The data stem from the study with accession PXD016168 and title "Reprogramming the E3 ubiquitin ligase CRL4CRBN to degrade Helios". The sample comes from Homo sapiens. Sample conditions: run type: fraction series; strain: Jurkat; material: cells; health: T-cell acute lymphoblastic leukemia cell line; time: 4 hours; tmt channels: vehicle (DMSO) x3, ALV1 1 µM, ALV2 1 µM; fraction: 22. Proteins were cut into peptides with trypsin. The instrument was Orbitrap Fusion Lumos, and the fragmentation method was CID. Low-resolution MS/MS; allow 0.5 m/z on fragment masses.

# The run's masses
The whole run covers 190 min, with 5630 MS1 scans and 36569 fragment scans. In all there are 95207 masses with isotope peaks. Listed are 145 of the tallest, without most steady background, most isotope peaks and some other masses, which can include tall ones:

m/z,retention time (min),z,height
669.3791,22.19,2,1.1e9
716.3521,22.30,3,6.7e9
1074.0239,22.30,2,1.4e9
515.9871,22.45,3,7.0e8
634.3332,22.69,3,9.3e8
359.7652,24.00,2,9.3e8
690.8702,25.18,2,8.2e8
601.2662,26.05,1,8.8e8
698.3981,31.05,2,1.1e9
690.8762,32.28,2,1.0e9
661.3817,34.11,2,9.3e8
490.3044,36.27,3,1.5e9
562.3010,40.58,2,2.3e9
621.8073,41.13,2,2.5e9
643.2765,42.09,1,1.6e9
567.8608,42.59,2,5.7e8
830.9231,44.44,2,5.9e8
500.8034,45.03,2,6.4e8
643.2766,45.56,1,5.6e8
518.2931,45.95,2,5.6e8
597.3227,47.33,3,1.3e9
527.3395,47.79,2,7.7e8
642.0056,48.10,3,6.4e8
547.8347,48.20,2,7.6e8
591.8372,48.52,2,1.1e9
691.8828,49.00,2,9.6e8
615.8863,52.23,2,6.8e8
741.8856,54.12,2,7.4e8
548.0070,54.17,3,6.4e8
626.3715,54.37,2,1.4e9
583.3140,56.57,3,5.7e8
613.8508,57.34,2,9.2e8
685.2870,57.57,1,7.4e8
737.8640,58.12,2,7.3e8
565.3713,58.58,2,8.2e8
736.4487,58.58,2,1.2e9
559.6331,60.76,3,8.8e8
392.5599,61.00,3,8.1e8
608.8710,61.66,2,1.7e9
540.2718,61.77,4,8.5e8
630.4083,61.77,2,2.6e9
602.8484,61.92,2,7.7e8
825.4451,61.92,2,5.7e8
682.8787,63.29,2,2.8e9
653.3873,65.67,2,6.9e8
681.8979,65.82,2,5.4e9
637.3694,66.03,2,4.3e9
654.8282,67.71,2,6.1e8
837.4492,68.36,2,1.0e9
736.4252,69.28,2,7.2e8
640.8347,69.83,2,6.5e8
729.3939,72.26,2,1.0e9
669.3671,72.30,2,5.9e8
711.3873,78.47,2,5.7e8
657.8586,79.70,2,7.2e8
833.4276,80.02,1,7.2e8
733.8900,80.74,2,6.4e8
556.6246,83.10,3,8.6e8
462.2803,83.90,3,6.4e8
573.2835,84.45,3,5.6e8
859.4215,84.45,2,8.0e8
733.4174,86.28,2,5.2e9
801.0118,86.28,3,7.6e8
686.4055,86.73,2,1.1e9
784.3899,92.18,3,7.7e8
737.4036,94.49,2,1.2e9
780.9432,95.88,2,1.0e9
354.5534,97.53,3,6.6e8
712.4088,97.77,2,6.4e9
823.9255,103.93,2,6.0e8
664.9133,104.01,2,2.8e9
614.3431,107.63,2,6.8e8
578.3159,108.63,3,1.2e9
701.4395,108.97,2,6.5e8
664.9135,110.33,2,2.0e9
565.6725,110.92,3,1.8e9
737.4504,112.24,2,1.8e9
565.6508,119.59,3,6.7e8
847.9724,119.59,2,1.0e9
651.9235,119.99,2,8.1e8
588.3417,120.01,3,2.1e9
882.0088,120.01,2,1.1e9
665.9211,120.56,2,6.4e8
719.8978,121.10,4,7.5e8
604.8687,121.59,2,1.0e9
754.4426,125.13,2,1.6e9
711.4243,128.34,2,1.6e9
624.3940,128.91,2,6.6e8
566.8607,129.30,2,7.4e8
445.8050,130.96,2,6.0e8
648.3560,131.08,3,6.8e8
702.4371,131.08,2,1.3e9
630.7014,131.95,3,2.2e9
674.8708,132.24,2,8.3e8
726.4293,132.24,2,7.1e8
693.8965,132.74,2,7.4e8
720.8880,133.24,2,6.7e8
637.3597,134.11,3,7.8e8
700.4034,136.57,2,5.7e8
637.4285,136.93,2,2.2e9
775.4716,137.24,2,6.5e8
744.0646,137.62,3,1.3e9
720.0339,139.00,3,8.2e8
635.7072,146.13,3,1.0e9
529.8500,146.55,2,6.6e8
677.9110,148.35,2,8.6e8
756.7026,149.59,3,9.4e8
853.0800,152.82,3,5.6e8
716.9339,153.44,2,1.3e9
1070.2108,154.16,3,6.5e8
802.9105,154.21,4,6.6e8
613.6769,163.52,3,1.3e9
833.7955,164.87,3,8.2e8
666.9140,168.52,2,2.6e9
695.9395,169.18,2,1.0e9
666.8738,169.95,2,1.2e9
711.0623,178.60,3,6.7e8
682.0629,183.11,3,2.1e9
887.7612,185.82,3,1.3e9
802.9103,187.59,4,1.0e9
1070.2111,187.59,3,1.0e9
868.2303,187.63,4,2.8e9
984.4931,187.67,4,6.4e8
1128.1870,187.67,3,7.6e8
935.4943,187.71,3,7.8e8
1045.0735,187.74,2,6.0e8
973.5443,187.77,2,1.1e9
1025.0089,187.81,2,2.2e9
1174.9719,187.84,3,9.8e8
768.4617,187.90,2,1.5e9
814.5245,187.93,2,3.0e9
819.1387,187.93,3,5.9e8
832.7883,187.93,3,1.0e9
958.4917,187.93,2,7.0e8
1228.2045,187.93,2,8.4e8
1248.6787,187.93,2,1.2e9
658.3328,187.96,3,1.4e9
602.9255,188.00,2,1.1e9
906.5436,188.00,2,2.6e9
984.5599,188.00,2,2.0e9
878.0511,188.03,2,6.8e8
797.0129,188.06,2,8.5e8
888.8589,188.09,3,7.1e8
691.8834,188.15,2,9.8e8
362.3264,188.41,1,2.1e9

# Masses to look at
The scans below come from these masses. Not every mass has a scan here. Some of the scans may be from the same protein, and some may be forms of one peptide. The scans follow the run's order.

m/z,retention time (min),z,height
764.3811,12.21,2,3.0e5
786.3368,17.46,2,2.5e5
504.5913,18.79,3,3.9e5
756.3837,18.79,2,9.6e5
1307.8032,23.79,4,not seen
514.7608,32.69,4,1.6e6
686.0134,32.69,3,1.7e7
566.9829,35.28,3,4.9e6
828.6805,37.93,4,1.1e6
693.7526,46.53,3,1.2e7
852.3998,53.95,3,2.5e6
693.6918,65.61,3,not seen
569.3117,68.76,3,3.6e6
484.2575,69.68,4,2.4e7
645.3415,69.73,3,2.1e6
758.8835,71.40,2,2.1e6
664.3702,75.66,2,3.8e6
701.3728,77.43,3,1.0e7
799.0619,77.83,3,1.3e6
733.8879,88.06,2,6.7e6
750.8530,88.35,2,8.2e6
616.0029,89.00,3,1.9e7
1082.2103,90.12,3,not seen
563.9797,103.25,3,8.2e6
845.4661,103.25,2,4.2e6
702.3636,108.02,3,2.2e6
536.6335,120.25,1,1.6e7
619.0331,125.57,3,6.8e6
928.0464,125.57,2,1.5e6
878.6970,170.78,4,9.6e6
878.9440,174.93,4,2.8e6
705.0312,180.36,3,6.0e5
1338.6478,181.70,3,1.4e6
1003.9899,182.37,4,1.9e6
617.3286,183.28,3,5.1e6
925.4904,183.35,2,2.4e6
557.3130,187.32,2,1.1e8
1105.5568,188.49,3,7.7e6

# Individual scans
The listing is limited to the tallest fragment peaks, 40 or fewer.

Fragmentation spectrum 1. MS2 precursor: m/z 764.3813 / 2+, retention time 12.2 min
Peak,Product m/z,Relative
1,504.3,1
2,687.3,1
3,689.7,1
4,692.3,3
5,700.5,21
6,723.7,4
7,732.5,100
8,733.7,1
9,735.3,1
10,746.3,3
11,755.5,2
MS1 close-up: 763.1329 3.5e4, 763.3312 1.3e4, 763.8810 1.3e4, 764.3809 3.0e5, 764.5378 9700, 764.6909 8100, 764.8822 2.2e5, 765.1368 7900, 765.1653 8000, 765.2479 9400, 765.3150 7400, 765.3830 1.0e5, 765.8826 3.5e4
Annotation: none made
Candidate sequences:
1. [TMT6plex]-NEQM[Oxidation]M[Oxidation]EQK[TMT6plex]: 0.60

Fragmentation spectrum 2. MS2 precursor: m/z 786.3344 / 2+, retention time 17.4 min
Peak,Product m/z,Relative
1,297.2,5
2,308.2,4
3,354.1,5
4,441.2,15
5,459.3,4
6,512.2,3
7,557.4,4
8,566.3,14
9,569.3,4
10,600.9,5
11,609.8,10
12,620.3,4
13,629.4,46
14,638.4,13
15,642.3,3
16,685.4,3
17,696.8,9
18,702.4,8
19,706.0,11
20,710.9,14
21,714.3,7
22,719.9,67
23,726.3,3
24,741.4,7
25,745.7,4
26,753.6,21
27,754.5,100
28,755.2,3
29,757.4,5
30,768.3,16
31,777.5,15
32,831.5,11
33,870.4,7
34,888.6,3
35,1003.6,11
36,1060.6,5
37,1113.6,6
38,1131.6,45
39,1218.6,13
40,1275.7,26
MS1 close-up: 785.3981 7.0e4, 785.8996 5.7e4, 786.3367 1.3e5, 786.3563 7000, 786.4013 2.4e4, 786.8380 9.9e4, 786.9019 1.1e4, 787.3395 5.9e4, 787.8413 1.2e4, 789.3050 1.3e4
Annotation: {"b10": 1131.6, "b12": 1275.7, "y4": 441.2, "precursor-H2O 2+": 777.5, "b11": 1218.6, "b8": 1003.6, "b6": 831.5, "b5": 702.4, "y8": 741.4, "y9": 870.4, "b9": 1060.6, "y3": 354.1, "y2": 297.2, "y6": 569.3, "b2": 459.3, "y5": 512.2, "b7": 888.6, "b5-NH3": 685.4}
Candidate sequences:
1. [TMT6plex]-QTGGEEGDGASGYD: 0.99

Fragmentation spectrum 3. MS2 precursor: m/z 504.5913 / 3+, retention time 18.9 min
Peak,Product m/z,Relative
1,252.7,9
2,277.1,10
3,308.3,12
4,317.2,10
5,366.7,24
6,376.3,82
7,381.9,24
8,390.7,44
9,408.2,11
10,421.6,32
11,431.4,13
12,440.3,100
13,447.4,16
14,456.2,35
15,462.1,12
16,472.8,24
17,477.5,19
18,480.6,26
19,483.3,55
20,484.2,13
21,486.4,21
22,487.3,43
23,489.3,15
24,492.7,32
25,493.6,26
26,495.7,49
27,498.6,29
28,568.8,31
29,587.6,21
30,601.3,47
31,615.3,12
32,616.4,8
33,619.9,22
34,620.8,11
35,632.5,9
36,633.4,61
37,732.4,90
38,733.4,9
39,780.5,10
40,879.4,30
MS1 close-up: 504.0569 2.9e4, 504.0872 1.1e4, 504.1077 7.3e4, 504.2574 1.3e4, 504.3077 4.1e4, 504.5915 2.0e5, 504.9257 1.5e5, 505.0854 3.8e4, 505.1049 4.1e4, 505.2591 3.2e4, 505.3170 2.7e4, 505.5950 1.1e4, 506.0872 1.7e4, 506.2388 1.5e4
Annotation: {"b5 2+": 440.3, "b4": 732.4, "y1": 376.3, "y3": 633.4, "b6-H2O 2+": 495.7, "b3": 601.3, "y4 2+": 390.7, "y5 2+ or b2-NH3": 456.2, "b7 2+": 568.8, "b5": 879.4, "precursor-H2O 3+": 498.6, "y4-H2O 2+": 381.9, "b4 2+": 366.7, "y2-H2O": 486.4, "y5-H2O 2+": 447.4, "b5-H2O 2+": 431.4, "y3 2+": 317.2, "y4": 780.5, "y2 2+": 252.7, "b4 13C": 733.4}
Candidate sequences:
1. [TMT6plex]-NEQMM[Oxidation]EQK[TMT6plex]: 0.99

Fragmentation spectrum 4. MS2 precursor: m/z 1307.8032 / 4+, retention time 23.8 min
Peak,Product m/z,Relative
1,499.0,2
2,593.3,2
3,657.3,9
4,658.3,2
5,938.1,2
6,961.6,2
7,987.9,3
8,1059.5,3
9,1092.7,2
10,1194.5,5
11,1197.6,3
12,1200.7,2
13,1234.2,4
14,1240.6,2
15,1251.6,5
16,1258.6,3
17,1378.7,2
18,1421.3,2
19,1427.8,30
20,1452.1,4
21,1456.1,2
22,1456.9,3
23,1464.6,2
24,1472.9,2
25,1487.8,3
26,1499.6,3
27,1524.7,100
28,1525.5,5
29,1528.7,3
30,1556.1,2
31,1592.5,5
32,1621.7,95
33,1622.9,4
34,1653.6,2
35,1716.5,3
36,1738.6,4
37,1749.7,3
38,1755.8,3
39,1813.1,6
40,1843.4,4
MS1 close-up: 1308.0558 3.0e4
Annotation: none made
Candidate sequences: unknown

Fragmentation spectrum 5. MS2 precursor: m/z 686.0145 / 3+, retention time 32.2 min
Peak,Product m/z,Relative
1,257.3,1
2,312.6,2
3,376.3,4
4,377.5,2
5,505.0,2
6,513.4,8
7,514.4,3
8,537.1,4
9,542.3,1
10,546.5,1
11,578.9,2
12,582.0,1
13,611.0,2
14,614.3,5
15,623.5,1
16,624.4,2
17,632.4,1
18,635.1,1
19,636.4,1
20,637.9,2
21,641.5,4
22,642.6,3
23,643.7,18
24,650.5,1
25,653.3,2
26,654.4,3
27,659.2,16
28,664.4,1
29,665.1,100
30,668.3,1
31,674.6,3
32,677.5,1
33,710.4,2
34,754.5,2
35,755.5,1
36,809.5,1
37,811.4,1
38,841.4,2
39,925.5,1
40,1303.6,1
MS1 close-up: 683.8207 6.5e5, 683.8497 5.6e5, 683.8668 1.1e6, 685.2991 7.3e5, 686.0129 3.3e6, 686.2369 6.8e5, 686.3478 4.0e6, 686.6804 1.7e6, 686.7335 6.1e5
Annotation: {"y9-H2O 2+": 665.1, "b9-NH3 2+": 643.7, "y2": 513.4, "y8-H2O 2+": 614.3, "y1": 376.3, "y3": 641.5, "b7 2+": 537.1, "y2 13C": 514.4, "y4": 754.5, "y3-NH3": 624.4, "b4": 710.4}
Candidate sequences:
1. [TMT6plex]-EM[Oxidation]GFTNM[Oxidation]TEIQHK[TMT6plex]: 0.99

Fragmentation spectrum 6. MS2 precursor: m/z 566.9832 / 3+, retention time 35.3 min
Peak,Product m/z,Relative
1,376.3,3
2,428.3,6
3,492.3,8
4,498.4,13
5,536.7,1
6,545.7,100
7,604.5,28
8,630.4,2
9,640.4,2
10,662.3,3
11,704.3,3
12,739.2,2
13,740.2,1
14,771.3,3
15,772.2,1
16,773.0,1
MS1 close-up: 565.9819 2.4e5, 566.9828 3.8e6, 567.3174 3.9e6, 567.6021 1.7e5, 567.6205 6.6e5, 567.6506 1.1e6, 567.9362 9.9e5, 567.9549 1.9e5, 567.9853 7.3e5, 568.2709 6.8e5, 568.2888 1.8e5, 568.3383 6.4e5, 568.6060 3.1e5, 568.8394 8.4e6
Annotation: {"y6 2+": 604.5, "y4 2+": 498.4, "b2": 492.3, "b4": 704.3, "y1": 376.3}
Candidate sequences:
1. [TMT6plex]-M[Oxidation]DPDK[TMT6plex]FDK[TMT6plex]: 0.99

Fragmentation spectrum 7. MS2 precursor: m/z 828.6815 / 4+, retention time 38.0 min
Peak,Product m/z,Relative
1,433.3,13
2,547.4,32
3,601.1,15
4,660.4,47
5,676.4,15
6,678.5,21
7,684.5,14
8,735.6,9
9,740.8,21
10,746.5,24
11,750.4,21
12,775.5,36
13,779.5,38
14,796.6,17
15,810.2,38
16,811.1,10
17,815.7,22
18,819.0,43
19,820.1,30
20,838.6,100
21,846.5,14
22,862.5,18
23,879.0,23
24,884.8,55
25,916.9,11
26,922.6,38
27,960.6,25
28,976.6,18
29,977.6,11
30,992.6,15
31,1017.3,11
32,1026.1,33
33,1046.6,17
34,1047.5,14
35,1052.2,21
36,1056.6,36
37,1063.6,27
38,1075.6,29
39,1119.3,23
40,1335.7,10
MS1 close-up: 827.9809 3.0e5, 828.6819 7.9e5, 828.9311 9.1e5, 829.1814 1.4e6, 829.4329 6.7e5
Annotation: {"b12 2+": 838.6, "b21 3+": 884.8, "y4": 660.4, "y13 2+": 819.0, "b22 3+": 922.6, "b18 3+": 779.5, "b16 2+": 1056.6, "y5 or b6": 775.5, "y15 2+": 1026.1, "y3": 547.4, "b9": 1075.6, "y8": 1063.6, "b23 3+": 960.6, "y16 3+": 746.5, "y16 2+": 1119.3, "y6": 862.5, "y7": 976.6, "y8-NH3": 1046.6, "y9 2+": 601.1, "b15 2+": 992.6, "b5": 676.4, "y8-NH3 13C": 1047.5, "y19 3+ or b20 3+": 846.5, "y15 3+": 684.5, "y2": 433.3, "y7 13C": 977.6, "y15-H2O 2+": 1017.3}
Candidate sequences:
1. [TMT6plex]-STSNGVNGEWGK[TMT6plex]PPNQHSNSDINGK[TMT6plex]: 0.99

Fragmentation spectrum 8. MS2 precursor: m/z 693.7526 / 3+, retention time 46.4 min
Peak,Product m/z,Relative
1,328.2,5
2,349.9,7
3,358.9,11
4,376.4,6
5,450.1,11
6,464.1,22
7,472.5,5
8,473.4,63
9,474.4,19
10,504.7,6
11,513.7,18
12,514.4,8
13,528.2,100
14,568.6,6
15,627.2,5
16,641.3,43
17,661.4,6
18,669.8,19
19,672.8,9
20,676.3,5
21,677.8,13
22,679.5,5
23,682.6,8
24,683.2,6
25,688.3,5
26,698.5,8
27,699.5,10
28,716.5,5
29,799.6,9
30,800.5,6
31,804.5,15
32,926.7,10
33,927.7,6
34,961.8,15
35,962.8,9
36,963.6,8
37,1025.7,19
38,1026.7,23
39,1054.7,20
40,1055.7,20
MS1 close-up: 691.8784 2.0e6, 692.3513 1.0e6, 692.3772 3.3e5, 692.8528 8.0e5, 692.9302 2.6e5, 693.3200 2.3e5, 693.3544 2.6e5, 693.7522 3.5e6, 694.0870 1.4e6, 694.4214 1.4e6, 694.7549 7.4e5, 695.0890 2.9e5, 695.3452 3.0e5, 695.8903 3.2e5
Annotation: {"b5 2+": 528.2, "y2": 473.4, "b7 2+": 641.3, "b4 2+": 464.1, "b5": 1054.7, "y7": 1025.7, "y2 13C": 474.4, "y7 2+": 513.7, "b2 2+": 358.9, "b2-NH3": 699.5, "b4": 926.7, "y5": 799.6, "y10 2+ or b8-H2O 2+": 682.6, "b4 13C": 927.7, "y1": 376.4, "b2": 716.5}
Candidate sequences:
1. [TMT6plex]-K[TMT6plex]EPIQPETPQPK[TMT6plex]: 0.99

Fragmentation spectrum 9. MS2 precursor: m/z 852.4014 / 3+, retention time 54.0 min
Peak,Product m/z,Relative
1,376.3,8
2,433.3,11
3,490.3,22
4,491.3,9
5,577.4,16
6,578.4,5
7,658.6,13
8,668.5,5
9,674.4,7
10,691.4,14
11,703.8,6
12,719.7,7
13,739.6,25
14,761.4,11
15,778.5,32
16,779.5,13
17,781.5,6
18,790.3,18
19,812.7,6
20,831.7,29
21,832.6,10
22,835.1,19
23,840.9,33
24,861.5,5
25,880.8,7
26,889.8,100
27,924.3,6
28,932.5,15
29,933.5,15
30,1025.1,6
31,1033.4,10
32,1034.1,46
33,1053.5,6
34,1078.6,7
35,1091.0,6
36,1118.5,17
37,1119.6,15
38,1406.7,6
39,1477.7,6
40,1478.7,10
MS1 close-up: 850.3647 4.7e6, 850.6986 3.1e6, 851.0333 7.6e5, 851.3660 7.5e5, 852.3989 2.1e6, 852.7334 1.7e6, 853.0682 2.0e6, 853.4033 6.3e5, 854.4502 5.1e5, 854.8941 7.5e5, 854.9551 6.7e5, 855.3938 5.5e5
Annotation: {"b15 2+": 889.8, "y6": 778.5, "b12 2+": 739.6, "y3": 490.3, "b13 2+": 790.3, "b8": 1118.5, "y4": 577.4, "b7": 932.5, "y5": 691.4, "y6 13C": 779.5, "y6-NH3": 761.4, "y2": 433.3, "b18 2+": 1033.4, "y3 13C": 491.3, "y1": 376.3, "y13 2+": 719.7, "y9": 1078.6, "y5-NH3": 674.4, "b11": 1406.7, "b12": 1477.7, "y14 2+": 812.7, "b11 2+": 703.8, "b10 2+": 668.5, "b6": 861.5, "y4 13C": 578.4}
Candidate sequences:
1. [TMT6plex]-NDN[Deamidated]GTEAWGC[Carbamidomethyl]AATQASNSGGK[TMT6plex]: 0.70
2. [TMT6plex]-N[Deamidated]DNGTEAWGC[Carbamidomethyl]AATQASNSGGK[TMT6plex]: 0.25

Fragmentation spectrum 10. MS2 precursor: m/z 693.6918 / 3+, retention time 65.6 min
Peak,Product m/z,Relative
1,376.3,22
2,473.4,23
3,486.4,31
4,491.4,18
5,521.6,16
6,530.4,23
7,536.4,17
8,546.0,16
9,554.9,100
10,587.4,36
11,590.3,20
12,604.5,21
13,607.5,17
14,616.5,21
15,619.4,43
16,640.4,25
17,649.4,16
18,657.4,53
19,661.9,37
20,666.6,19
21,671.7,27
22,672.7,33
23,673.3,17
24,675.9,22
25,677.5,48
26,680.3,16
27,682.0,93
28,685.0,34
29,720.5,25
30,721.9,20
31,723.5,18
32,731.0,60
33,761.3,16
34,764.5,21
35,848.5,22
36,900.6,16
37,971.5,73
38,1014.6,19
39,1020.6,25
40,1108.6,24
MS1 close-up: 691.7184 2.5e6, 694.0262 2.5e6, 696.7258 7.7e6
Annotation: {"y8 2+": 554.9, "b8": 971.5, "y4": 677.5, "b4": 587.4, "b8 2+": 486.4, "y8": 1108.6, "y1": 376.3, "y5": 764.5, "y9 2+": 590.3, "b7": 900.6, "y8-H2O 2+": 546.0, "b11-H2O 2+": 649.4}
Candidate sequences:
1. [TMT6plex]-AQSAPSEAPSC[Carbamidomethyl]SPFGK[TMT6plex]: 0.90
2. [TMT6plex]-M[Oxidation]VMIQDGPQNTGADK[TMT6plex]: 0.05

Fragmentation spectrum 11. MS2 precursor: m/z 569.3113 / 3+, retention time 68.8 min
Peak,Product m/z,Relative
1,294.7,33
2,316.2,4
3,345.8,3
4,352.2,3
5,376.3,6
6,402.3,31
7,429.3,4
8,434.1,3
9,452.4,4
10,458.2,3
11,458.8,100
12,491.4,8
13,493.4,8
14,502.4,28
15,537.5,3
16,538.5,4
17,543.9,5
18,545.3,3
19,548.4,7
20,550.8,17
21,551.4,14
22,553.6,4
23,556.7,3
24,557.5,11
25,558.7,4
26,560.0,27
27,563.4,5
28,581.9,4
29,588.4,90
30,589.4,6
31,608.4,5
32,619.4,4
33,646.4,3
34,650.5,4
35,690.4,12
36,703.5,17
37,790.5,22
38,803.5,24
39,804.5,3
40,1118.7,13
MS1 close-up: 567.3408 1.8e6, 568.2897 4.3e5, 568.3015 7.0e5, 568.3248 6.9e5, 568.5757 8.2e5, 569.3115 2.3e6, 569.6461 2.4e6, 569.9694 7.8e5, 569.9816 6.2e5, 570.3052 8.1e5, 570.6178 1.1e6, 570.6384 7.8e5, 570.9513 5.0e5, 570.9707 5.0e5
Annotation: {"b8 2+": 458.8, "y3": 588.4, "y3 2+": 294.7, "b7 2+": 402.3, "b9 2+": 502.4, "b10 2+": 560.0, "b7": 803.5, "y5": 790.5, "b10-H2O 2+": 550.8, "y4": 703.5, "b10": 1118.7, "b6": 690.4, "b9-H2O 2+": 493.4, "b4": 548.4, "y1": 376.3, "y3 13C": 589.4, "b5": 619.4, "y6 2+": 452.4, "b6 2+": 345.8, "b7 13C": 804.5, "y4 2+": 352.2}
Candidate sequences:
1. [TMT6plex]-GGM[Oxidation]GAALLSDPDK[TMT6plex]: 0.99

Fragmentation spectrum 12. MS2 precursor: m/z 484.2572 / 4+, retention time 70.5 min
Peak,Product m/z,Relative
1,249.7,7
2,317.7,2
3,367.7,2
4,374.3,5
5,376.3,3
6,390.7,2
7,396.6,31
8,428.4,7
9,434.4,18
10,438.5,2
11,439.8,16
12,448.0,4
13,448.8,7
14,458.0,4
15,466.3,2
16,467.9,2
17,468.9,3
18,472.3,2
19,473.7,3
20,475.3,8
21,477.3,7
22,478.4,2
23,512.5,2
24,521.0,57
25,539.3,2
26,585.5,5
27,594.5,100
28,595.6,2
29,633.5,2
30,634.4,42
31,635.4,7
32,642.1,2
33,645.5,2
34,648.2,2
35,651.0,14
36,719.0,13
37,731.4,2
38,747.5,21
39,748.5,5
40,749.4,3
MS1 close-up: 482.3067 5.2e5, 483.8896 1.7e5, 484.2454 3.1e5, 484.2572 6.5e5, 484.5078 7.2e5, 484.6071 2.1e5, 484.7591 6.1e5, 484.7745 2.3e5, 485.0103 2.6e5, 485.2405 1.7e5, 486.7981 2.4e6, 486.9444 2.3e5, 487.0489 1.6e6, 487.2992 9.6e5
Annotation: {"y10 2+": 594.5, "y9 2+": 521.0, "b4": 634.4, "y10 3+": 396.6, "b5": 747.5, "y11 2+": 651.0, "b11 2+": 719.0, "b4 13C": 635.4, "y8 2+": 477.3, "b5 13C": 748.5}
Candidate sequences:
1. [TMT6plex]-YAGLLFSSRPDAHDR: 0.90

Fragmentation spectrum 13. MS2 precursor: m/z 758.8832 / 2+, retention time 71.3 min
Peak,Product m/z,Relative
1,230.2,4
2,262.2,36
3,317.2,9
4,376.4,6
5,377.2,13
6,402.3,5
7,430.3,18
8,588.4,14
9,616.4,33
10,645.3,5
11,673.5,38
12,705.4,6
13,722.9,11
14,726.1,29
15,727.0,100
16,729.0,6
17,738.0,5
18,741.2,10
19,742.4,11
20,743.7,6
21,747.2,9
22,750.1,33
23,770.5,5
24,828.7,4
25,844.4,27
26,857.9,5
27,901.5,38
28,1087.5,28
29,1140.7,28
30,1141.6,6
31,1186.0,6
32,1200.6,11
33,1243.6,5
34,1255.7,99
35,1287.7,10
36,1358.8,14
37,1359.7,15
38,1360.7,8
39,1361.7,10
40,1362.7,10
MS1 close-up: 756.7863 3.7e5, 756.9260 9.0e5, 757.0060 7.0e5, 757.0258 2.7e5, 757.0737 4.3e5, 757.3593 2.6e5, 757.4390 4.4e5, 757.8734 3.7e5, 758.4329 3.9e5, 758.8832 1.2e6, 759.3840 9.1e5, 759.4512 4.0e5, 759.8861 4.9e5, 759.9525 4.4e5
Annotation: {"b10": 1255.7, "b4": 673.5, "y9": 901.5, "y2": 262.2, "b3": 616.4, "precursor-H2O 2+": 750.1, "b9": 1140.7, "y10": 1087.5, "y8": 844.4, "b2": 430.3, "a3": 588.4, "y3": 377.2, "a5": 742.4, "y11": 1200.6, "b1": 317.2, "y7": 747.2, "b9 13C": 1141.6, "a2": 402.3, "b5": 770.5}
Candidate sequences:
1. [TMT6plex]-SLWGPPSADDSR: 0.99

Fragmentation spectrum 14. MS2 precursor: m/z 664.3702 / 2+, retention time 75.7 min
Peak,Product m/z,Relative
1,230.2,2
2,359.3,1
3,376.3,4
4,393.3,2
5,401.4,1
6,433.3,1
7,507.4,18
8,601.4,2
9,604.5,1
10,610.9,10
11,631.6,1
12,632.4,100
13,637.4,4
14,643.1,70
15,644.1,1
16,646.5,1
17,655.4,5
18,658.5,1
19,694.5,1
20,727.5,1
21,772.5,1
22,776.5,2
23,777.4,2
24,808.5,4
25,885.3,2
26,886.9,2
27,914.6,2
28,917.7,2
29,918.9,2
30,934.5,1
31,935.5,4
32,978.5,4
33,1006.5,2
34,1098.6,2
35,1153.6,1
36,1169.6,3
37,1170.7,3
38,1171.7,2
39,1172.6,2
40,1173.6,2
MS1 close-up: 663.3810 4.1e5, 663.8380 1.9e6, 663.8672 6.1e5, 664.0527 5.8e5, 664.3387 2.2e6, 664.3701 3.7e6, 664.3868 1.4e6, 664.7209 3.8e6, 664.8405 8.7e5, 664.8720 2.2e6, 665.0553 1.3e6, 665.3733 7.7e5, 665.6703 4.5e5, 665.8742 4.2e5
Annotation: {"precursor-H2O 2+": 655.4, "b6-NH3": 935.5, "y1": 376.3, "b3": 601.4, "y2": 433.3}
Candidate sequences:
1. [TMT6plex]-ELEM[Oxidation]FGK[TMT6plex]: 0.90

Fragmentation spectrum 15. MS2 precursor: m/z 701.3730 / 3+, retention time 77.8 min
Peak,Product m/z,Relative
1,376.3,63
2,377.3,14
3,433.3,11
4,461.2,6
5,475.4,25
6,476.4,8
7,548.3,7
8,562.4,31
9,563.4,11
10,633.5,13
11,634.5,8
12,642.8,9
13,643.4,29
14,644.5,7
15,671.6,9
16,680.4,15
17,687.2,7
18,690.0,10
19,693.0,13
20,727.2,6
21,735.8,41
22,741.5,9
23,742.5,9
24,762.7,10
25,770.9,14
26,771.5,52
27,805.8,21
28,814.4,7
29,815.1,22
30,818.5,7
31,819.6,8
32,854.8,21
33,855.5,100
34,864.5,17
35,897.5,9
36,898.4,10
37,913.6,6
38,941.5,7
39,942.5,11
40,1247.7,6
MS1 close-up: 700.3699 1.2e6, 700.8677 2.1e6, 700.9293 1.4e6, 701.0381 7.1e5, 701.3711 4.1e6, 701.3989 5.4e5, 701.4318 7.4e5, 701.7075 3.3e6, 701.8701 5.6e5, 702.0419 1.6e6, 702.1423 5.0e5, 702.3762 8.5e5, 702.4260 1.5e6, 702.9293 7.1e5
Annotation: {"y1": 376.3, "b12 2+": 735.8, "y3": 562.4, "y2": 475.4, "b13 2+": 770.9, "y1 13C": 377.3, "y4": 633.5, "y3 13C": 563.4, "b6": 897.5, "b9 2+": 642.8, "b10 2+": 671.6, "y2 13C": 476.4, "y7": 818.5, "b14 2+": 814.4}
Candidate sequences:
1. [TMT6plex]-PQDNNVSNWGGAASVK[TMT6plex]: 0.90

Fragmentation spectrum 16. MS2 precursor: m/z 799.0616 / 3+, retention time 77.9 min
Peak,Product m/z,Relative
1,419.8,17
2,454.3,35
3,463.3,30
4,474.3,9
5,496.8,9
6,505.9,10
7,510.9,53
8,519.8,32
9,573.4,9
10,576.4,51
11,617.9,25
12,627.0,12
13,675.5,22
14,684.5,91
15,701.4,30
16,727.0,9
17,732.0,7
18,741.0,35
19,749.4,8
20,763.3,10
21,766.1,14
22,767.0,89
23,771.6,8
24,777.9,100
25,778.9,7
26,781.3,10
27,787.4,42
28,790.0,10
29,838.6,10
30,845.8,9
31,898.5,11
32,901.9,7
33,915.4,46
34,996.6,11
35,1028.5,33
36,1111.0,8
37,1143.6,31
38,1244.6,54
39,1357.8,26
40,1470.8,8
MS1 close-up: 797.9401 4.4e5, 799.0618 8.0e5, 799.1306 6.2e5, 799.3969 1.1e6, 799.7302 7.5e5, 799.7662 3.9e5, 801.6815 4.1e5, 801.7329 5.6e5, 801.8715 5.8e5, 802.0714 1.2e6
Annotation: {"b10 2+": 684.5, "y11": 1244.6, "b8 2+": 576.4, "y8": 915.4, "y7": 787.4, "b11 2+": 741.0, "y9": 1028.5, "b7 2+": 519.8, "y10": 1143.6, "b4": 701.4, "b6 2+": 463.3, "y12": 1357.8, "b9-H2O 2+": 617.9, "b10-H2O 2+": 675.5, "b5 2+": 419.8, "b9 2+": 627.0, "y8-NH3": 898.5, "b16 2+": 996.6, "b5": 838.6, "y9-H2O 2+": 505.9, "y13-H2O 2+": 727.0, "b3": 573.4, "b2": 474.3, "y13": 1470.8, "b18 2+": 1111.0, "b11-H2O 2+": 732.0}
Candidate sequences:
1. [TMT6plex]-EDVQHSIITDLQN[Ammonia-loss]GNDQTR: 0.35
2. [TMT6plex]-EDVQHSIITDLQNGN[Ammonia-loss]DQTR: 0.35

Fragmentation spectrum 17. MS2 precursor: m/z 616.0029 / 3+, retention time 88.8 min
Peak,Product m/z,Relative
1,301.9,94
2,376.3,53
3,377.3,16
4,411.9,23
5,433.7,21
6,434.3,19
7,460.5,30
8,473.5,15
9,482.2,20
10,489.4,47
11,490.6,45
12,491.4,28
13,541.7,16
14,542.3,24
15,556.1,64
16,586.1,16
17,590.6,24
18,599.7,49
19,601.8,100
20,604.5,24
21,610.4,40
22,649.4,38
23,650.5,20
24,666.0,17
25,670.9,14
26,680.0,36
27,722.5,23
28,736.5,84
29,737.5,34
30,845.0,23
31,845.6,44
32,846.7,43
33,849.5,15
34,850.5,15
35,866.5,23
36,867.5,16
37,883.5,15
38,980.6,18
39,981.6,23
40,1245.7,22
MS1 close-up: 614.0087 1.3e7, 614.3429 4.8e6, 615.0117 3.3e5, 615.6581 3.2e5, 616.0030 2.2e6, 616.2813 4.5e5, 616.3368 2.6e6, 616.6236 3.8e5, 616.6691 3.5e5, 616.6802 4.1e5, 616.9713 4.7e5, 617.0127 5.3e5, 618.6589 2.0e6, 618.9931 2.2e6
Annotation: {"b3 2+": 301.9, "y4": 736.5, "b7 2+": 556.1, "y1": 376.3, "b8 2+": 599.7, "y2": 489.4, "precursor-H2O 3+": 610.4, "y3": 649.4, "y4 13C": 737.5, "b8-H2O 2+": 590.6, "b5": 866.5, "y3 13C": 650.5, "y6": 980.6, "y1 13C": 377.3, "b5 13C": 867.5, "y7 2+": 541.7, "b6-H2O 2+": 473.5, "b5-NH3": 849.5, "y5": 883.5}
Candidate sequences:
1. [TMT6plex]-RTDYTPFSC[Carbamidomethyl]LK[TMT6plex]: 0.99

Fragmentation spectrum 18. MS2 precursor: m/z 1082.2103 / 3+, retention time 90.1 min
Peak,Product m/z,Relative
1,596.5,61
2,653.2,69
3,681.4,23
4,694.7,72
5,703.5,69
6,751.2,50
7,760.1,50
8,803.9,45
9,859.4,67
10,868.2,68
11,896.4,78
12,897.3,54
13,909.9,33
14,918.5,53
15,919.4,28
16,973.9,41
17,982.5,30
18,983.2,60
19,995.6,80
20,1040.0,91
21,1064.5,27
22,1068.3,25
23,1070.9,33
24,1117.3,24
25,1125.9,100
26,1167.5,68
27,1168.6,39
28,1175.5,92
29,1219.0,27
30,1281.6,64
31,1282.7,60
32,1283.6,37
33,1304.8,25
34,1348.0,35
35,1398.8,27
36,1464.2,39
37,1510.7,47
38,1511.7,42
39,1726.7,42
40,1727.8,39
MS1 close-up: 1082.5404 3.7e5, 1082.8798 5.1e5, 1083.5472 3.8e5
Annotation: {"b17 2+": 1125.9, "b18 2+": 1175.5, "b15 2+": 1040.0, "y9": 995.6, "y8": 896.4, "b8 2+": 653.2, "b9 2+": 703.5, "y11": 1167.5, "b12 2+": 868.2, "y12": 1281.6, "b7 2+": 596.5, "y12 13C": 1282.7, "y8 13C": 897.3, "b13 2+": 918.5, "b10 2+": 760.1, "y14": 1510.7, "y16": 1726.7, "y14 13C": 1511.7, "y11 13C": 1168.6, "y16 13C": 1727.8, "b23 2+": 1464.2, "b21 2+": 1348.0, "b14 2+": 982.5, "b19 2+": 1219.0, "b8": 1304.8, "b16 2+": 1068.3}
Candidate sequences:
1. [TMT6plex]-K[TMT6plex]FQGASNLTLSETQNGDVSEETMGSR: 0.99

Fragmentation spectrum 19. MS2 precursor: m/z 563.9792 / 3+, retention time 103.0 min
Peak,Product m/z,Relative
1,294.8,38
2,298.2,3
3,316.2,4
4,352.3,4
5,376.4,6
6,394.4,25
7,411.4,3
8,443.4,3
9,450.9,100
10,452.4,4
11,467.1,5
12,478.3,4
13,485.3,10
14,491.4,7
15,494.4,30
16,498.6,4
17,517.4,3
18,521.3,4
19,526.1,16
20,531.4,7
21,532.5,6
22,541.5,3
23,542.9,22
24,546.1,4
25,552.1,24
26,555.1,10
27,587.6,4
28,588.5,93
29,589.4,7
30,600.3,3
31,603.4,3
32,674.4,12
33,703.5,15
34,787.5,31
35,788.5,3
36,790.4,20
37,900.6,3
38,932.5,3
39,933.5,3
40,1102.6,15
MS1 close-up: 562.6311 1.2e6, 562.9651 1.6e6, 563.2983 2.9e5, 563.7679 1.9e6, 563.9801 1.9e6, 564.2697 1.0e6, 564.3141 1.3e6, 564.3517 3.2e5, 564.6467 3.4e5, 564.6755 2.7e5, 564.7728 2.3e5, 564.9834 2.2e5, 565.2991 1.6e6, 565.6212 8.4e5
Against scan 11, this peptide measures about 16.00 Da lighter. Shared peaks include that scan's y1, y3, y3 2+, y4, y4 2+, y5 and y6 2+. Shifted by that mass, divided by the ion's charge: scan 11's b5 to 603.4, b6 to 674.4, b7 to 787.5, b7 2+ to 394.4, b8 2+ to 450.9.
Annotation: {"b8 2+": 450.9, "y3": 588.5, "y3 2+": 294.8, "b7": 787.5, "b9 2+": 494.4, "b7 2+": 394.4, "b10 2+": 552.1, "b10-H2O 2+": 542.9, "y5": 790.4, "y4": 703.5, "b10": 1102.6, "b6": 674.4, "b9-H2O 2+": 485.3, "y2": 491.4, "y3 13C": 589.4, "y1": 376.4, "y6 2+": 452.4, "y4 2+": 352.3, "a2": 316.2, "y6-H2O 2+": 443.4, "b5": 603.4, "b7 13C": 788.5, "b8": 900.6}
Candidate sequences:
1. [TMT6plex]-GGMGAALLSDPDK[TMT6plex]: 0.99

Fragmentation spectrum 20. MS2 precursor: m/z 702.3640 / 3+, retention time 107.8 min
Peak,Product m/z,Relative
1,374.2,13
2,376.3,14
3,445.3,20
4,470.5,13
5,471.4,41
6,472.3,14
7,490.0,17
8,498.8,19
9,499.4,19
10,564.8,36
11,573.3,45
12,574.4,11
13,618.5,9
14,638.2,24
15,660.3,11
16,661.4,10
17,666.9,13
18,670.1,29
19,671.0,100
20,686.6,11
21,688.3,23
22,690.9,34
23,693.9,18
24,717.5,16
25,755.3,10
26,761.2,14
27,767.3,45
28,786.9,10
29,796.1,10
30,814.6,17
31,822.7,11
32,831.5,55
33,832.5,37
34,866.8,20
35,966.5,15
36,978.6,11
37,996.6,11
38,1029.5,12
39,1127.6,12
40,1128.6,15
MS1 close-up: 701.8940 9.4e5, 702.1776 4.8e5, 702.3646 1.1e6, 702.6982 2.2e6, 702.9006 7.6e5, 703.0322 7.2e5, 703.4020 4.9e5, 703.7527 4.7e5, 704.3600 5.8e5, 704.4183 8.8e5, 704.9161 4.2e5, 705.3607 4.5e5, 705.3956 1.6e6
Annotation: {"y9": 831.5, "y6": 573.3, "b13 2+": 767.3, "b2": 471.4, "y9 13C": 832.5, "b9 2+": 564.8, "b10 2+": 638.2, "y4": 445.3, "b16 2+": 866.8, "y10 2+": 490.0, "b2 13C": 472.3, "y3": 374.2, "b9": 1127.6, "y6 13C": 574.4, "y10 or b8-H2O": 978.6, "y7": 660.3, "b8": 996.6}
Candidate sequences:
1. [TMT6plex]-QIPSGNLGMFGNSGAAQAR: 0.90

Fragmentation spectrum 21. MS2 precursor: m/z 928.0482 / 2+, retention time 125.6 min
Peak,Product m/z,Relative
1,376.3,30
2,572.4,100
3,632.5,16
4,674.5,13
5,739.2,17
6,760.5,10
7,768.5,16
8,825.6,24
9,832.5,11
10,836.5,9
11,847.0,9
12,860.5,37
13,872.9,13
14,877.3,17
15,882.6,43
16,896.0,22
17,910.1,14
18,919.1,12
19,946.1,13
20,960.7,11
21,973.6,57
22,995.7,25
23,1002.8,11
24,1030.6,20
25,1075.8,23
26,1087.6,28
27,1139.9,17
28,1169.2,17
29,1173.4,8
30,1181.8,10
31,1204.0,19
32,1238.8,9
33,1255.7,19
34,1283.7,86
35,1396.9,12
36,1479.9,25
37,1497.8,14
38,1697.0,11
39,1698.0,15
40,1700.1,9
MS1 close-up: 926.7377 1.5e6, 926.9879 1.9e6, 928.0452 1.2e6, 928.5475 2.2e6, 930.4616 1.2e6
Annotation: {"y3": 572.4, "b11": 1283.7, "b7": 973.6, "y7": 882.6, "b6": 860.5, "y1": 376.3, "b9": 1087.6, "y8": 995.7, "b13": 1479.9, "y6": 825.6, "b8": 1030.6, "a11": 1255.7, "y5": 768.5, "y13": 1497.8, "b5": 674.5, "precursor-H2O 2+": 919.1, "y12": 1396.9, "a6": 832.5, "y9": 1181.8, "y10": 1238.8}
Candidate sequences:
1. [TMT6plex]-QTGTGWIGGPVPVK[TMT6plex]: 0.99

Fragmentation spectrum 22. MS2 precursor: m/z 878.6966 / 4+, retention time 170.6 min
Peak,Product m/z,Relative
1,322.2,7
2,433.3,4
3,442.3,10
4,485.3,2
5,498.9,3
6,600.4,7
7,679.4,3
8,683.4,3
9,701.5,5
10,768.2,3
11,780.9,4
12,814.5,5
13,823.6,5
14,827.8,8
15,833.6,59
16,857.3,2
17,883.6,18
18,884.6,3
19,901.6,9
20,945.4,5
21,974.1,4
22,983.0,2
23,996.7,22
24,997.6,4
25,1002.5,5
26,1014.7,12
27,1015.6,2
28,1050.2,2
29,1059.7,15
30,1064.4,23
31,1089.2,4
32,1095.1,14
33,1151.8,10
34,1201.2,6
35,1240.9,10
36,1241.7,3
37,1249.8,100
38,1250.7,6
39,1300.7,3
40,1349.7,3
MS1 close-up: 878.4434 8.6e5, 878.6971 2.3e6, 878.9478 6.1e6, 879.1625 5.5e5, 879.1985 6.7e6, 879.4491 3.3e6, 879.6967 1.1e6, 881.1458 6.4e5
Annotation: {"y22 2+": 1249.8, "y22 3+ or y13 2+": 833.6, "b28 3+": 1064.4, "b8-H2O": 996.7, "b7-H2O": 883.6, "y18 2+": 1059.7, "y19 2+": 1095.1, "b8": 1014.7, "y20 2+": 1151.8, "y22-H2O 2+ or y22-NH3 2+": 1240.9, "b7": 901.6, "b4": 600.4, "y2": 322.2, "y21 2+": 1201.2, "y17 2+": 1002.5, "b5": 701.5, "b6": 814.5, "y16 2+": 974.1, "b8-H2O 13C": 997.6, "y24 2+": 1349.7, "y5": 679.4, "y10": 1300.7, "b7-H2O 13C": 884.6, "b5-H2O": 683.4, "b19 2+": 1050.2, "b3": 485.3, "b8 13C": 1015.6}
Candidate sequences:
1. [TMT6plex]-AIADTLSIPVIANGGSHDHIQQYSDIEDFR: 0.99

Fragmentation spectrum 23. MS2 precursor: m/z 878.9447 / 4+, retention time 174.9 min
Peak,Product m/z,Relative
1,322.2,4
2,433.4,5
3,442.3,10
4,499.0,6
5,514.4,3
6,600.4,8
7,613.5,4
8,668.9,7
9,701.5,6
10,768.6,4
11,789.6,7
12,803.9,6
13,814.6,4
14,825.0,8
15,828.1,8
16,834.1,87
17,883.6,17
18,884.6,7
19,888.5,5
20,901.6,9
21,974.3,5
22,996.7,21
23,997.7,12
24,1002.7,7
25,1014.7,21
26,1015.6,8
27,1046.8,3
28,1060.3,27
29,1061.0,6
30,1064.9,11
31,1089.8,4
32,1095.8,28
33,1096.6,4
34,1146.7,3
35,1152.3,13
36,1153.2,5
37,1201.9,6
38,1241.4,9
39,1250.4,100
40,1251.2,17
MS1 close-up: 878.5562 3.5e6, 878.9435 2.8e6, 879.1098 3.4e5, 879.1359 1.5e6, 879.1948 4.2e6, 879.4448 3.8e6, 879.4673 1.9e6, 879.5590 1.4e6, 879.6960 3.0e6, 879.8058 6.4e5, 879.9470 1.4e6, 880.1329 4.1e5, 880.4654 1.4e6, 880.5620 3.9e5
Annotation: {"y22 2+": 1250.4, "y22 3+": 834.1, "y19 2+": 1095.8, "y18 2+": 1060.3, "b8-H2O": 996.7, "b8": 1014.7, "b7-H2O": 883.6, "y20 2+": 1152.3, "b8-H2O 13C": 997.7, "b28 3+": 1064.9, "b7": 901.6, "y22-H2O 2+ or y22-NH3 2+": 1241.4, "b8 13C": 1015.6, "b4": 600.4, "b7-H2O 13C": 884.6, "y17 2+": 1002.7, "y17 3+": 668.9, "b5": 701.5, "y21 2+": 1201.9, "y16 2+": 974.3, "y20 3+": 768.6, "y2": 322.2, "b6": 814.6}
Candidate sequences:
1. [TMT6plex]-AIADTLSIPVIAN[Deamidated]GGSHDHIQQYSDIEDFR: 0.40
2. [TMT6plex]-AIADTLSIPVIANGGSHDHIQ[Deamidated]QYSDIEDFR: 0.10
3. [TMT6plex]-AIADTLSIPVIANGGSHDHIQQ[Deamidated]YSDIEDFR: 0.10

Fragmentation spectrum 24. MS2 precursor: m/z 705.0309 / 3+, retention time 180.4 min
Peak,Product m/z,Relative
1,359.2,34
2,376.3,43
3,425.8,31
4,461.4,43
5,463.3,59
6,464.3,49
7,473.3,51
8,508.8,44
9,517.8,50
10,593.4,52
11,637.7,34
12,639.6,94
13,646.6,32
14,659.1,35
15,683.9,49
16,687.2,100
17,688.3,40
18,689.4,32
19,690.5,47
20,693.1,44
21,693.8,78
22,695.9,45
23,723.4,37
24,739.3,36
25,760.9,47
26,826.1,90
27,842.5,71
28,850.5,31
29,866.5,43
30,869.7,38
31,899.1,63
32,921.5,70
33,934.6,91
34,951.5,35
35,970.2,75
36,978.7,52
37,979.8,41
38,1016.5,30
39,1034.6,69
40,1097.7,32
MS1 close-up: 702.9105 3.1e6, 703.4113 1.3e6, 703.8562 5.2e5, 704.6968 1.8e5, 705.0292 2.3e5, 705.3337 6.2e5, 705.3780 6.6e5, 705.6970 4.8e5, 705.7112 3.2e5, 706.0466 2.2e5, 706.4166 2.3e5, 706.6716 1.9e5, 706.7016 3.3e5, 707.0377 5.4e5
Annotation: {"b14 2+": 934.6, "b15 2+": 970.2, "b12 2+": 842.5, "b13 2+": 899.1, "y5": 593.4, "b11 2+": 760.9, "y7": 866.5, "y9": 1097.7, "b7": 1016.5}
Candidate sequences:
1. [TMT6plex]-FQPETIAC[Carbamidomethyl]AC[Carbamidomethyl]IYLAAR: 0.60

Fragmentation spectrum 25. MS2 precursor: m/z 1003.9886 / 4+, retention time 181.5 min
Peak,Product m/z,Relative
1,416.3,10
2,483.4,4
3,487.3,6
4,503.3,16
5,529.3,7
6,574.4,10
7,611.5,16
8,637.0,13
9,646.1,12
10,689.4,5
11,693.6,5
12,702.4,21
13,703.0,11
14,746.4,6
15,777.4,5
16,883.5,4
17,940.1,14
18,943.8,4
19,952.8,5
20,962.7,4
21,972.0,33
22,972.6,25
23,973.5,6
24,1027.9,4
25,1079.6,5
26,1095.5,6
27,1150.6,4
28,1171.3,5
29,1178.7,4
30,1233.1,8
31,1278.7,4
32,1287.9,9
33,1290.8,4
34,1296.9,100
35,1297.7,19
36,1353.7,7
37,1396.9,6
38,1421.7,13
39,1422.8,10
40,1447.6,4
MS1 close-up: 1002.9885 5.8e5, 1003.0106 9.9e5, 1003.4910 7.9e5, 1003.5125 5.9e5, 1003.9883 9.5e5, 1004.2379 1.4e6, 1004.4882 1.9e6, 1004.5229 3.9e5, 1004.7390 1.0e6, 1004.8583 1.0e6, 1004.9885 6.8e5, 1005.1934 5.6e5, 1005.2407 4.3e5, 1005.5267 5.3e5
Annotation: {"y27 2+": 1296.9, "y5": 503.3, "b10 2+": 611.5, "b12": 1421.7, "y4": 416.3, "b12 13C": 1422.8, "b4": 574.4, "b3": 487.3, "y29 2+": 1396.9, "y8": 746.4, "y11": 1079.6, "y7": 689.4, "b11-H2O": 1290.8, "y20 2+": 962.7, "y12": 1150.6}
Candidate sequences:
1. [TMT6plex]-SAVSPSTFNTSIPTNAVSVVSSVDSAQASDMGGESPGSR: 0.90

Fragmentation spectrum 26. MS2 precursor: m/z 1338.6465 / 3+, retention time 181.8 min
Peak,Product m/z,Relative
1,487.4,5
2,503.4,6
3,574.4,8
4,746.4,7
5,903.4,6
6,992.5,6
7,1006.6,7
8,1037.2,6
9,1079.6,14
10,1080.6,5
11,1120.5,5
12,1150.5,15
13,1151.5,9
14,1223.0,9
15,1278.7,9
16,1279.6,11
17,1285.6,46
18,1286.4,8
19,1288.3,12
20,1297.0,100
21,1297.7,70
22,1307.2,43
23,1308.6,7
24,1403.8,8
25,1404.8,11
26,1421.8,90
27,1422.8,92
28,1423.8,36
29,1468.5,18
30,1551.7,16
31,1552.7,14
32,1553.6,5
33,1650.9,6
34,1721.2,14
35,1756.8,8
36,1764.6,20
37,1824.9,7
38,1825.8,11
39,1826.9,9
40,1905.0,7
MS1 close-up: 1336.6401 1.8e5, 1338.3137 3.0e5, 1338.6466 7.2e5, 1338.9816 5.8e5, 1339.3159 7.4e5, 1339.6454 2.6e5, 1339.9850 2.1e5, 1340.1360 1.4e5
Annotation: {"y27 2+": 1297.0, "b12 13C": 1422.8, "b12": 1421.8, "y36 2+": 1764.6, "b28 2+": 1468.5, "y16": 1551.7, "y12": 1150.5, "y11": 1079.6, "y35 2+": 1721.2, "y16 13C": 1552.7, "y27-H2O 2+": 1288.3, "b12-NH3": 1404.8, "y13": 1278.7, "y12 13C": 1151.5, "b34 2+": 1756.8, "b4": 574.4, "b12-H2O": 1403.8, "b17": 1905.0, "b8": 1006.6, "b11": 1308.6, "y19": 1824.9, "y8": 746.4, "y5": 503.4, "y17": 1650.9, "b19-H2O 2+": 1037.2, "y10": 992.5, "b9": 1120.5, "b3": 487.4, "y11 13C": 1080.6}
Candidate sequences:
1. [TMT6plex]-SAVSPSTFNTSIPTN[Deamidated]AVSVVSSVDSAQASDMGGESPGSR: 0.40
2. [TMT6plex]-SAVSPSTFNTSIPTNAVSVVSSVDSAQASDMGGESPGSR isolated at M+1: 0.35

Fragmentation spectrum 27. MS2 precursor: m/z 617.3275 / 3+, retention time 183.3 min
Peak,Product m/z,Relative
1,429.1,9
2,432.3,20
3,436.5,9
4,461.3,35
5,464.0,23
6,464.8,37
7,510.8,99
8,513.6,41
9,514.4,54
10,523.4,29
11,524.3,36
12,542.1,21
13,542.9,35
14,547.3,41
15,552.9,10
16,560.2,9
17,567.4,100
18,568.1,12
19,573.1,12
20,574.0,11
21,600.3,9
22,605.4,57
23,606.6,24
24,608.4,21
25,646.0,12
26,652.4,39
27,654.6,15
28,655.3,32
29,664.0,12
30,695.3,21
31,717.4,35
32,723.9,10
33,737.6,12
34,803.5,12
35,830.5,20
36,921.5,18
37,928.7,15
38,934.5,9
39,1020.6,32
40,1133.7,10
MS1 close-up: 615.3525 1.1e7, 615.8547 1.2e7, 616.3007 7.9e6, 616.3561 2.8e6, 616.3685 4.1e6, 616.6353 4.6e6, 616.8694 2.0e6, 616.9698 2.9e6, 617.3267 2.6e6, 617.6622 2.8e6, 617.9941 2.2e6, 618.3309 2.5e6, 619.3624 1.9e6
Annotation: {"b8 2+": 567.4, "b7 2+": 510.8, "y4": 547.3, "y11 2+ or b10 2+": 652.4, "y6": 717.4, "b7": 1020.6, "y7": 830.5, "y3": 432.3, "b6": 921.5, "b8": 1133.7, "y5-H2O": 600.3}
Candidate sequences:
1. [TMT6plex]-GLFC[Carbamidomethyl]DVVLVADEQR: 0.90

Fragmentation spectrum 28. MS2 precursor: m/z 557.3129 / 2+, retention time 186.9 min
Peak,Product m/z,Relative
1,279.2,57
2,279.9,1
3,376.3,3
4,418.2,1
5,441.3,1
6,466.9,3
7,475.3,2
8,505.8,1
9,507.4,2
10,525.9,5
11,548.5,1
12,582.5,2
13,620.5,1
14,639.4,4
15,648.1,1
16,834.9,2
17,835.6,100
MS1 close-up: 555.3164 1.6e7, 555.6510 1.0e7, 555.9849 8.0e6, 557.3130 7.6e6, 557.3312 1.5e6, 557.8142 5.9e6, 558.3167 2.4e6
Annotation: {"b5": 835.6, "y2": 279.2, "b3": 639.4, "y4": 475.3}
Candidate sequences:
1. [TMT6plex]-FVYPVPY: 0.40

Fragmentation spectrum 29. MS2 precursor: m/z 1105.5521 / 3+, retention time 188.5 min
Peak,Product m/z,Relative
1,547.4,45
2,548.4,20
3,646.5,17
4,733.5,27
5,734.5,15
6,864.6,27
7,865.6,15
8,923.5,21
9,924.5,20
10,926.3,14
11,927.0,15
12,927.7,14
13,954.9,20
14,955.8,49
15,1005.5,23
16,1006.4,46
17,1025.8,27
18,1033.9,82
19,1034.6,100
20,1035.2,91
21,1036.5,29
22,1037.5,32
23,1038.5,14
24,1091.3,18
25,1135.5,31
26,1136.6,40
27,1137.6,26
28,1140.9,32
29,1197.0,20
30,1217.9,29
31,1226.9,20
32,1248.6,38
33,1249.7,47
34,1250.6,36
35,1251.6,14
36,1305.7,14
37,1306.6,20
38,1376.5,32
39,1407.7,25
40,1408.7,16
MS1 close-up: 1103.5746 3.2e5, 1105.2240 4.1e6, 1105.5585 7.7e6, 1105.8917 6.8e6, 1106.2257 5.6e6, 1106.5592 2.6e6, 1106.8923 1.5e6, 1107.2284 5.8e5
Annotation: {"y8": 1034.6, "y18 2+": 1033.9, "b10": 1249.7, "y3": 547.4, "b9": 1136.6, "b10 13C": 1250.6, "b20 2+": 1140.9, "b8": 1037.5, "y6": 864.6, "y5": 733.5, "b9 13C": 1137.6, "b12": 1407.7, "y17 2+": 1005.5, "b11": 1306.6, "y16 2+": 954.9, "y3 13C": 548.4, "y4": 646.5, "b12 13C": 1408.7, "y5 13C": 734.5, "y6 13C": 865.6, "y15 2+": 926.3, "b8 13C": 1038.5}
Candidate sequences:
1. [Acetyl]-MDEEYDVIVLGTGLTEC[Carbamidomethyl]ILSGIMSVNGK[TMT6plex]: 0.90

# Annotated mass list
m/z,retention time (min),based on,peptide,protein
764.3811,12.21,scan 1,[TMT6plex]-NEQM[Oxidation]M[Oxidation]EQK[TMT6plex] (uncertain),"GBP1, if the peptide is right"
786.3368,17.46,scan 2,[TMT6plex]-QTGGEEGDGASGYD,ZNF330
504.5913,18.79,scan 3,[TMT6plex]-NEQMM[Oxidation]EQK[TMT6plex],GBP1
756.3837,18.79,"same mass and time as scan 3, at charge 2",[TMT6plex]-NEQMM[Oxidation]EQK[TMT6plex],GBP1
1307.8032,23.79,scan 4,not assigned,-
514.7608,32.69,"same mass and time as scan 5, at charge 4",[TMT6plex]-EM[Oxidation]GFTNM[Oxidation]TEIQHK[TMT6plex],DDX18
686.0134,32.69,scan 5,[TMT6plex]-EM[Oxidation]GFTNM[Oxidation]TEIQHK[TMT6plex],DDX18
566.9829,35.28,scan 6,[TMT6plex]-M[Oxidation]DPDK[TMT6plex]FDK[TMT6plex],PRIM2
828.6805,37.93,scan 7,[TMT6plex]-STSNGVNGEWGK[TMT6plex]PPNQHSNSDINGK[TMT6plex],TNRC6C
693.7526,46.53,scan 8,[TMT6plex]-K[TMT6plex]EPIQPETPQPK[TMT6plex],PRIM2
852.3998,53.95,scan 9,[TMT6plex]-NDN[Deamidated]GTEAWGC[Carbamidomethyl]AATQASNSGGK[TMT6plex] (site uncertain),TNRC6C
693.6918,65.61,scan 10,[TMT6plex]-AQSAPSEAPSC[Carbamidomethyl]SPFGK[TMT6plex],MPP1
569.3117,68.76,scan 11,[TMT6plex]-GGM[Oxidation]GAALLSDPDK[TMT6plex],DUS2
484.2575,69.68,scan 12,[TMT6plex]-YAGLLFSSRPDAHDR,POLD1
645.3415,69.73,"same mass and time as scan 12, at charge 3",[TMT6plex]-YAGLLFSSRPDAHDR,POLD1
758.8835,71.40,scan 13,[TMT6plex]-SLWGPPSADDSR,TNRC6C
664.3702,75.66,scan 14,[TMT6plex]-ELEM[Oxidation]FGK[TMT6plex],PTK7
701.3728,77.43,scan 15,[TMT6plex]-PQDNNVSNWGGAASVK[TMT6plex],TNRC6C
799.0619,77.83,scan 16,[TMT6plex]-EDVQHSIITDLQN[Ammonia-loss]GNDQTR (only a guess),"POLD1, if the peptide is right"
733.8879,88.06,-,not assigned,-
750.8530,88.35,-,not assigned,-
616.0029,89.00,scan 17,[TMT6plex]-RTDYTPFSC[Carbamidomethyl]LK[TMT6plex],PRIM2
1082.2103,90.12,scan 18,[TMT6plex]-K[TMT6plex]FQGASNLTLSETQNGDVSEETMGSR,DDX18
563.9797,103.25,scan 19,[TMT6plex]-GGMGAALLSDPDK[TMT6plex],DUS2
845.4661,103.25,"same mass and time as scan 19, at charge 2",[TMT6plex]-GGMGAALLSDPDK[TMT6plex],DUS2
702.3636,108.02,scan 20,[TMT6plex]-QIPSGNLGMFGNSGAAQAR,TNRC6C
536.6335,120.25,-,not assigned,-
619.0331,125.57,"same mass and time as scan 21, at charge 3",[TMT6plex]-QTGTGWIGGPVPVK[TMT6plex],TNRC6C
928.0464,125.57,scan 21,[TMT6plex]-QTGTGWIGGPVPVK[TMT6plex],TNRC6C
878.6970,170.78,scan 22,[TMT6plex]-AIADTLSIPVIANGGSHDHIQQYSDIEDFR,DUS2
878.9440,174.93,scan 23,[TMT6plex]-AIADTLSIPVIAN[Deamidated]GGSHDHIQQYSDIEDFR (only a guess),"DUS2, if the peptide is right"
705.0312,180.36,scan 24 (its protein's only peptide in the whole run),[TMT6plex]-FQPETIAC[Carbamidomethyl]AC[Carbamidomethyl]IYLAAR (uncertain),"CCNL1, if the peptide is right (rests on one peptide)"
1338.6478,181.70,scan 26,[TMT6plex]-SAVSPSTFNTSIPTN[Deamidated]AVSVVSSVDSAQASDMGGESPGSR (only a guess),"LRBA, if the peptide is right"
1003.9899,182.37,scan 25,[TMT6plex]-SAVSPSTFNTSIPTNAVSVVSSVDSAQASDMGGESPGSR,LRBA
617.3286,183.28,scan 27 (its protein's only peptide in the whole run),[TMT6plex]-GLFC[Carbamidomethyl]DVVLVADEQR,KLHL36 (rests on one peptide)
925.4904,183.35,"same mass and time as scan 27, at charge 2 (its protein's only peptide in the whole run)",[TMT6plex]-GLFC[Carbamidomethyl]DVVLVADEQR,KLHL36 (rests on one peptide)
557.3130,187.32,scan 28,[TMT6plex]-FVYPVPY (only a guess),"MPP1, if the peptide is right"
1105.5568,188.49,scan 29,[Acetyl]-MDEEYDVIVLGTGLTEC[Carbamidomethyl]ILSGIMSVNGK[TMT6plex],GDI1

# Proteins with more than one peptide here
- Scans 5 and 18: 2 peptides of ATP-dependent RNA helicase DDX18 (DDX18, Q9NVP1). These scans cover residues 26-51 and 196-208 of its 670 residues.
- Scans 6, 8 and 17: 3 peptides of DNA primase large subunit (PRIM2, P49643). These scans cover residues 336-343, 359-369 and 463-474 of its 509 residues.
- Scans 7, 9, 13, 15, 20 and 21: 6 peptides of Trinucleotide repeat-containing gene 6C protein (TNRC6C, Q9HCJ0). These scans cover residues 544-568, 682-702, 881-910, 1277-1295 and 1903-1914 of its 1936 residues.
- Scans 11, 19 and 22: 2 peptides of tRNA-dihydrouridine(20) synthase [NAD(P)+]-like (DUS2, Q9NX74). These scans cover residues 124-136 and 202-231 of its 493 residues. Scan 23 may belong here too.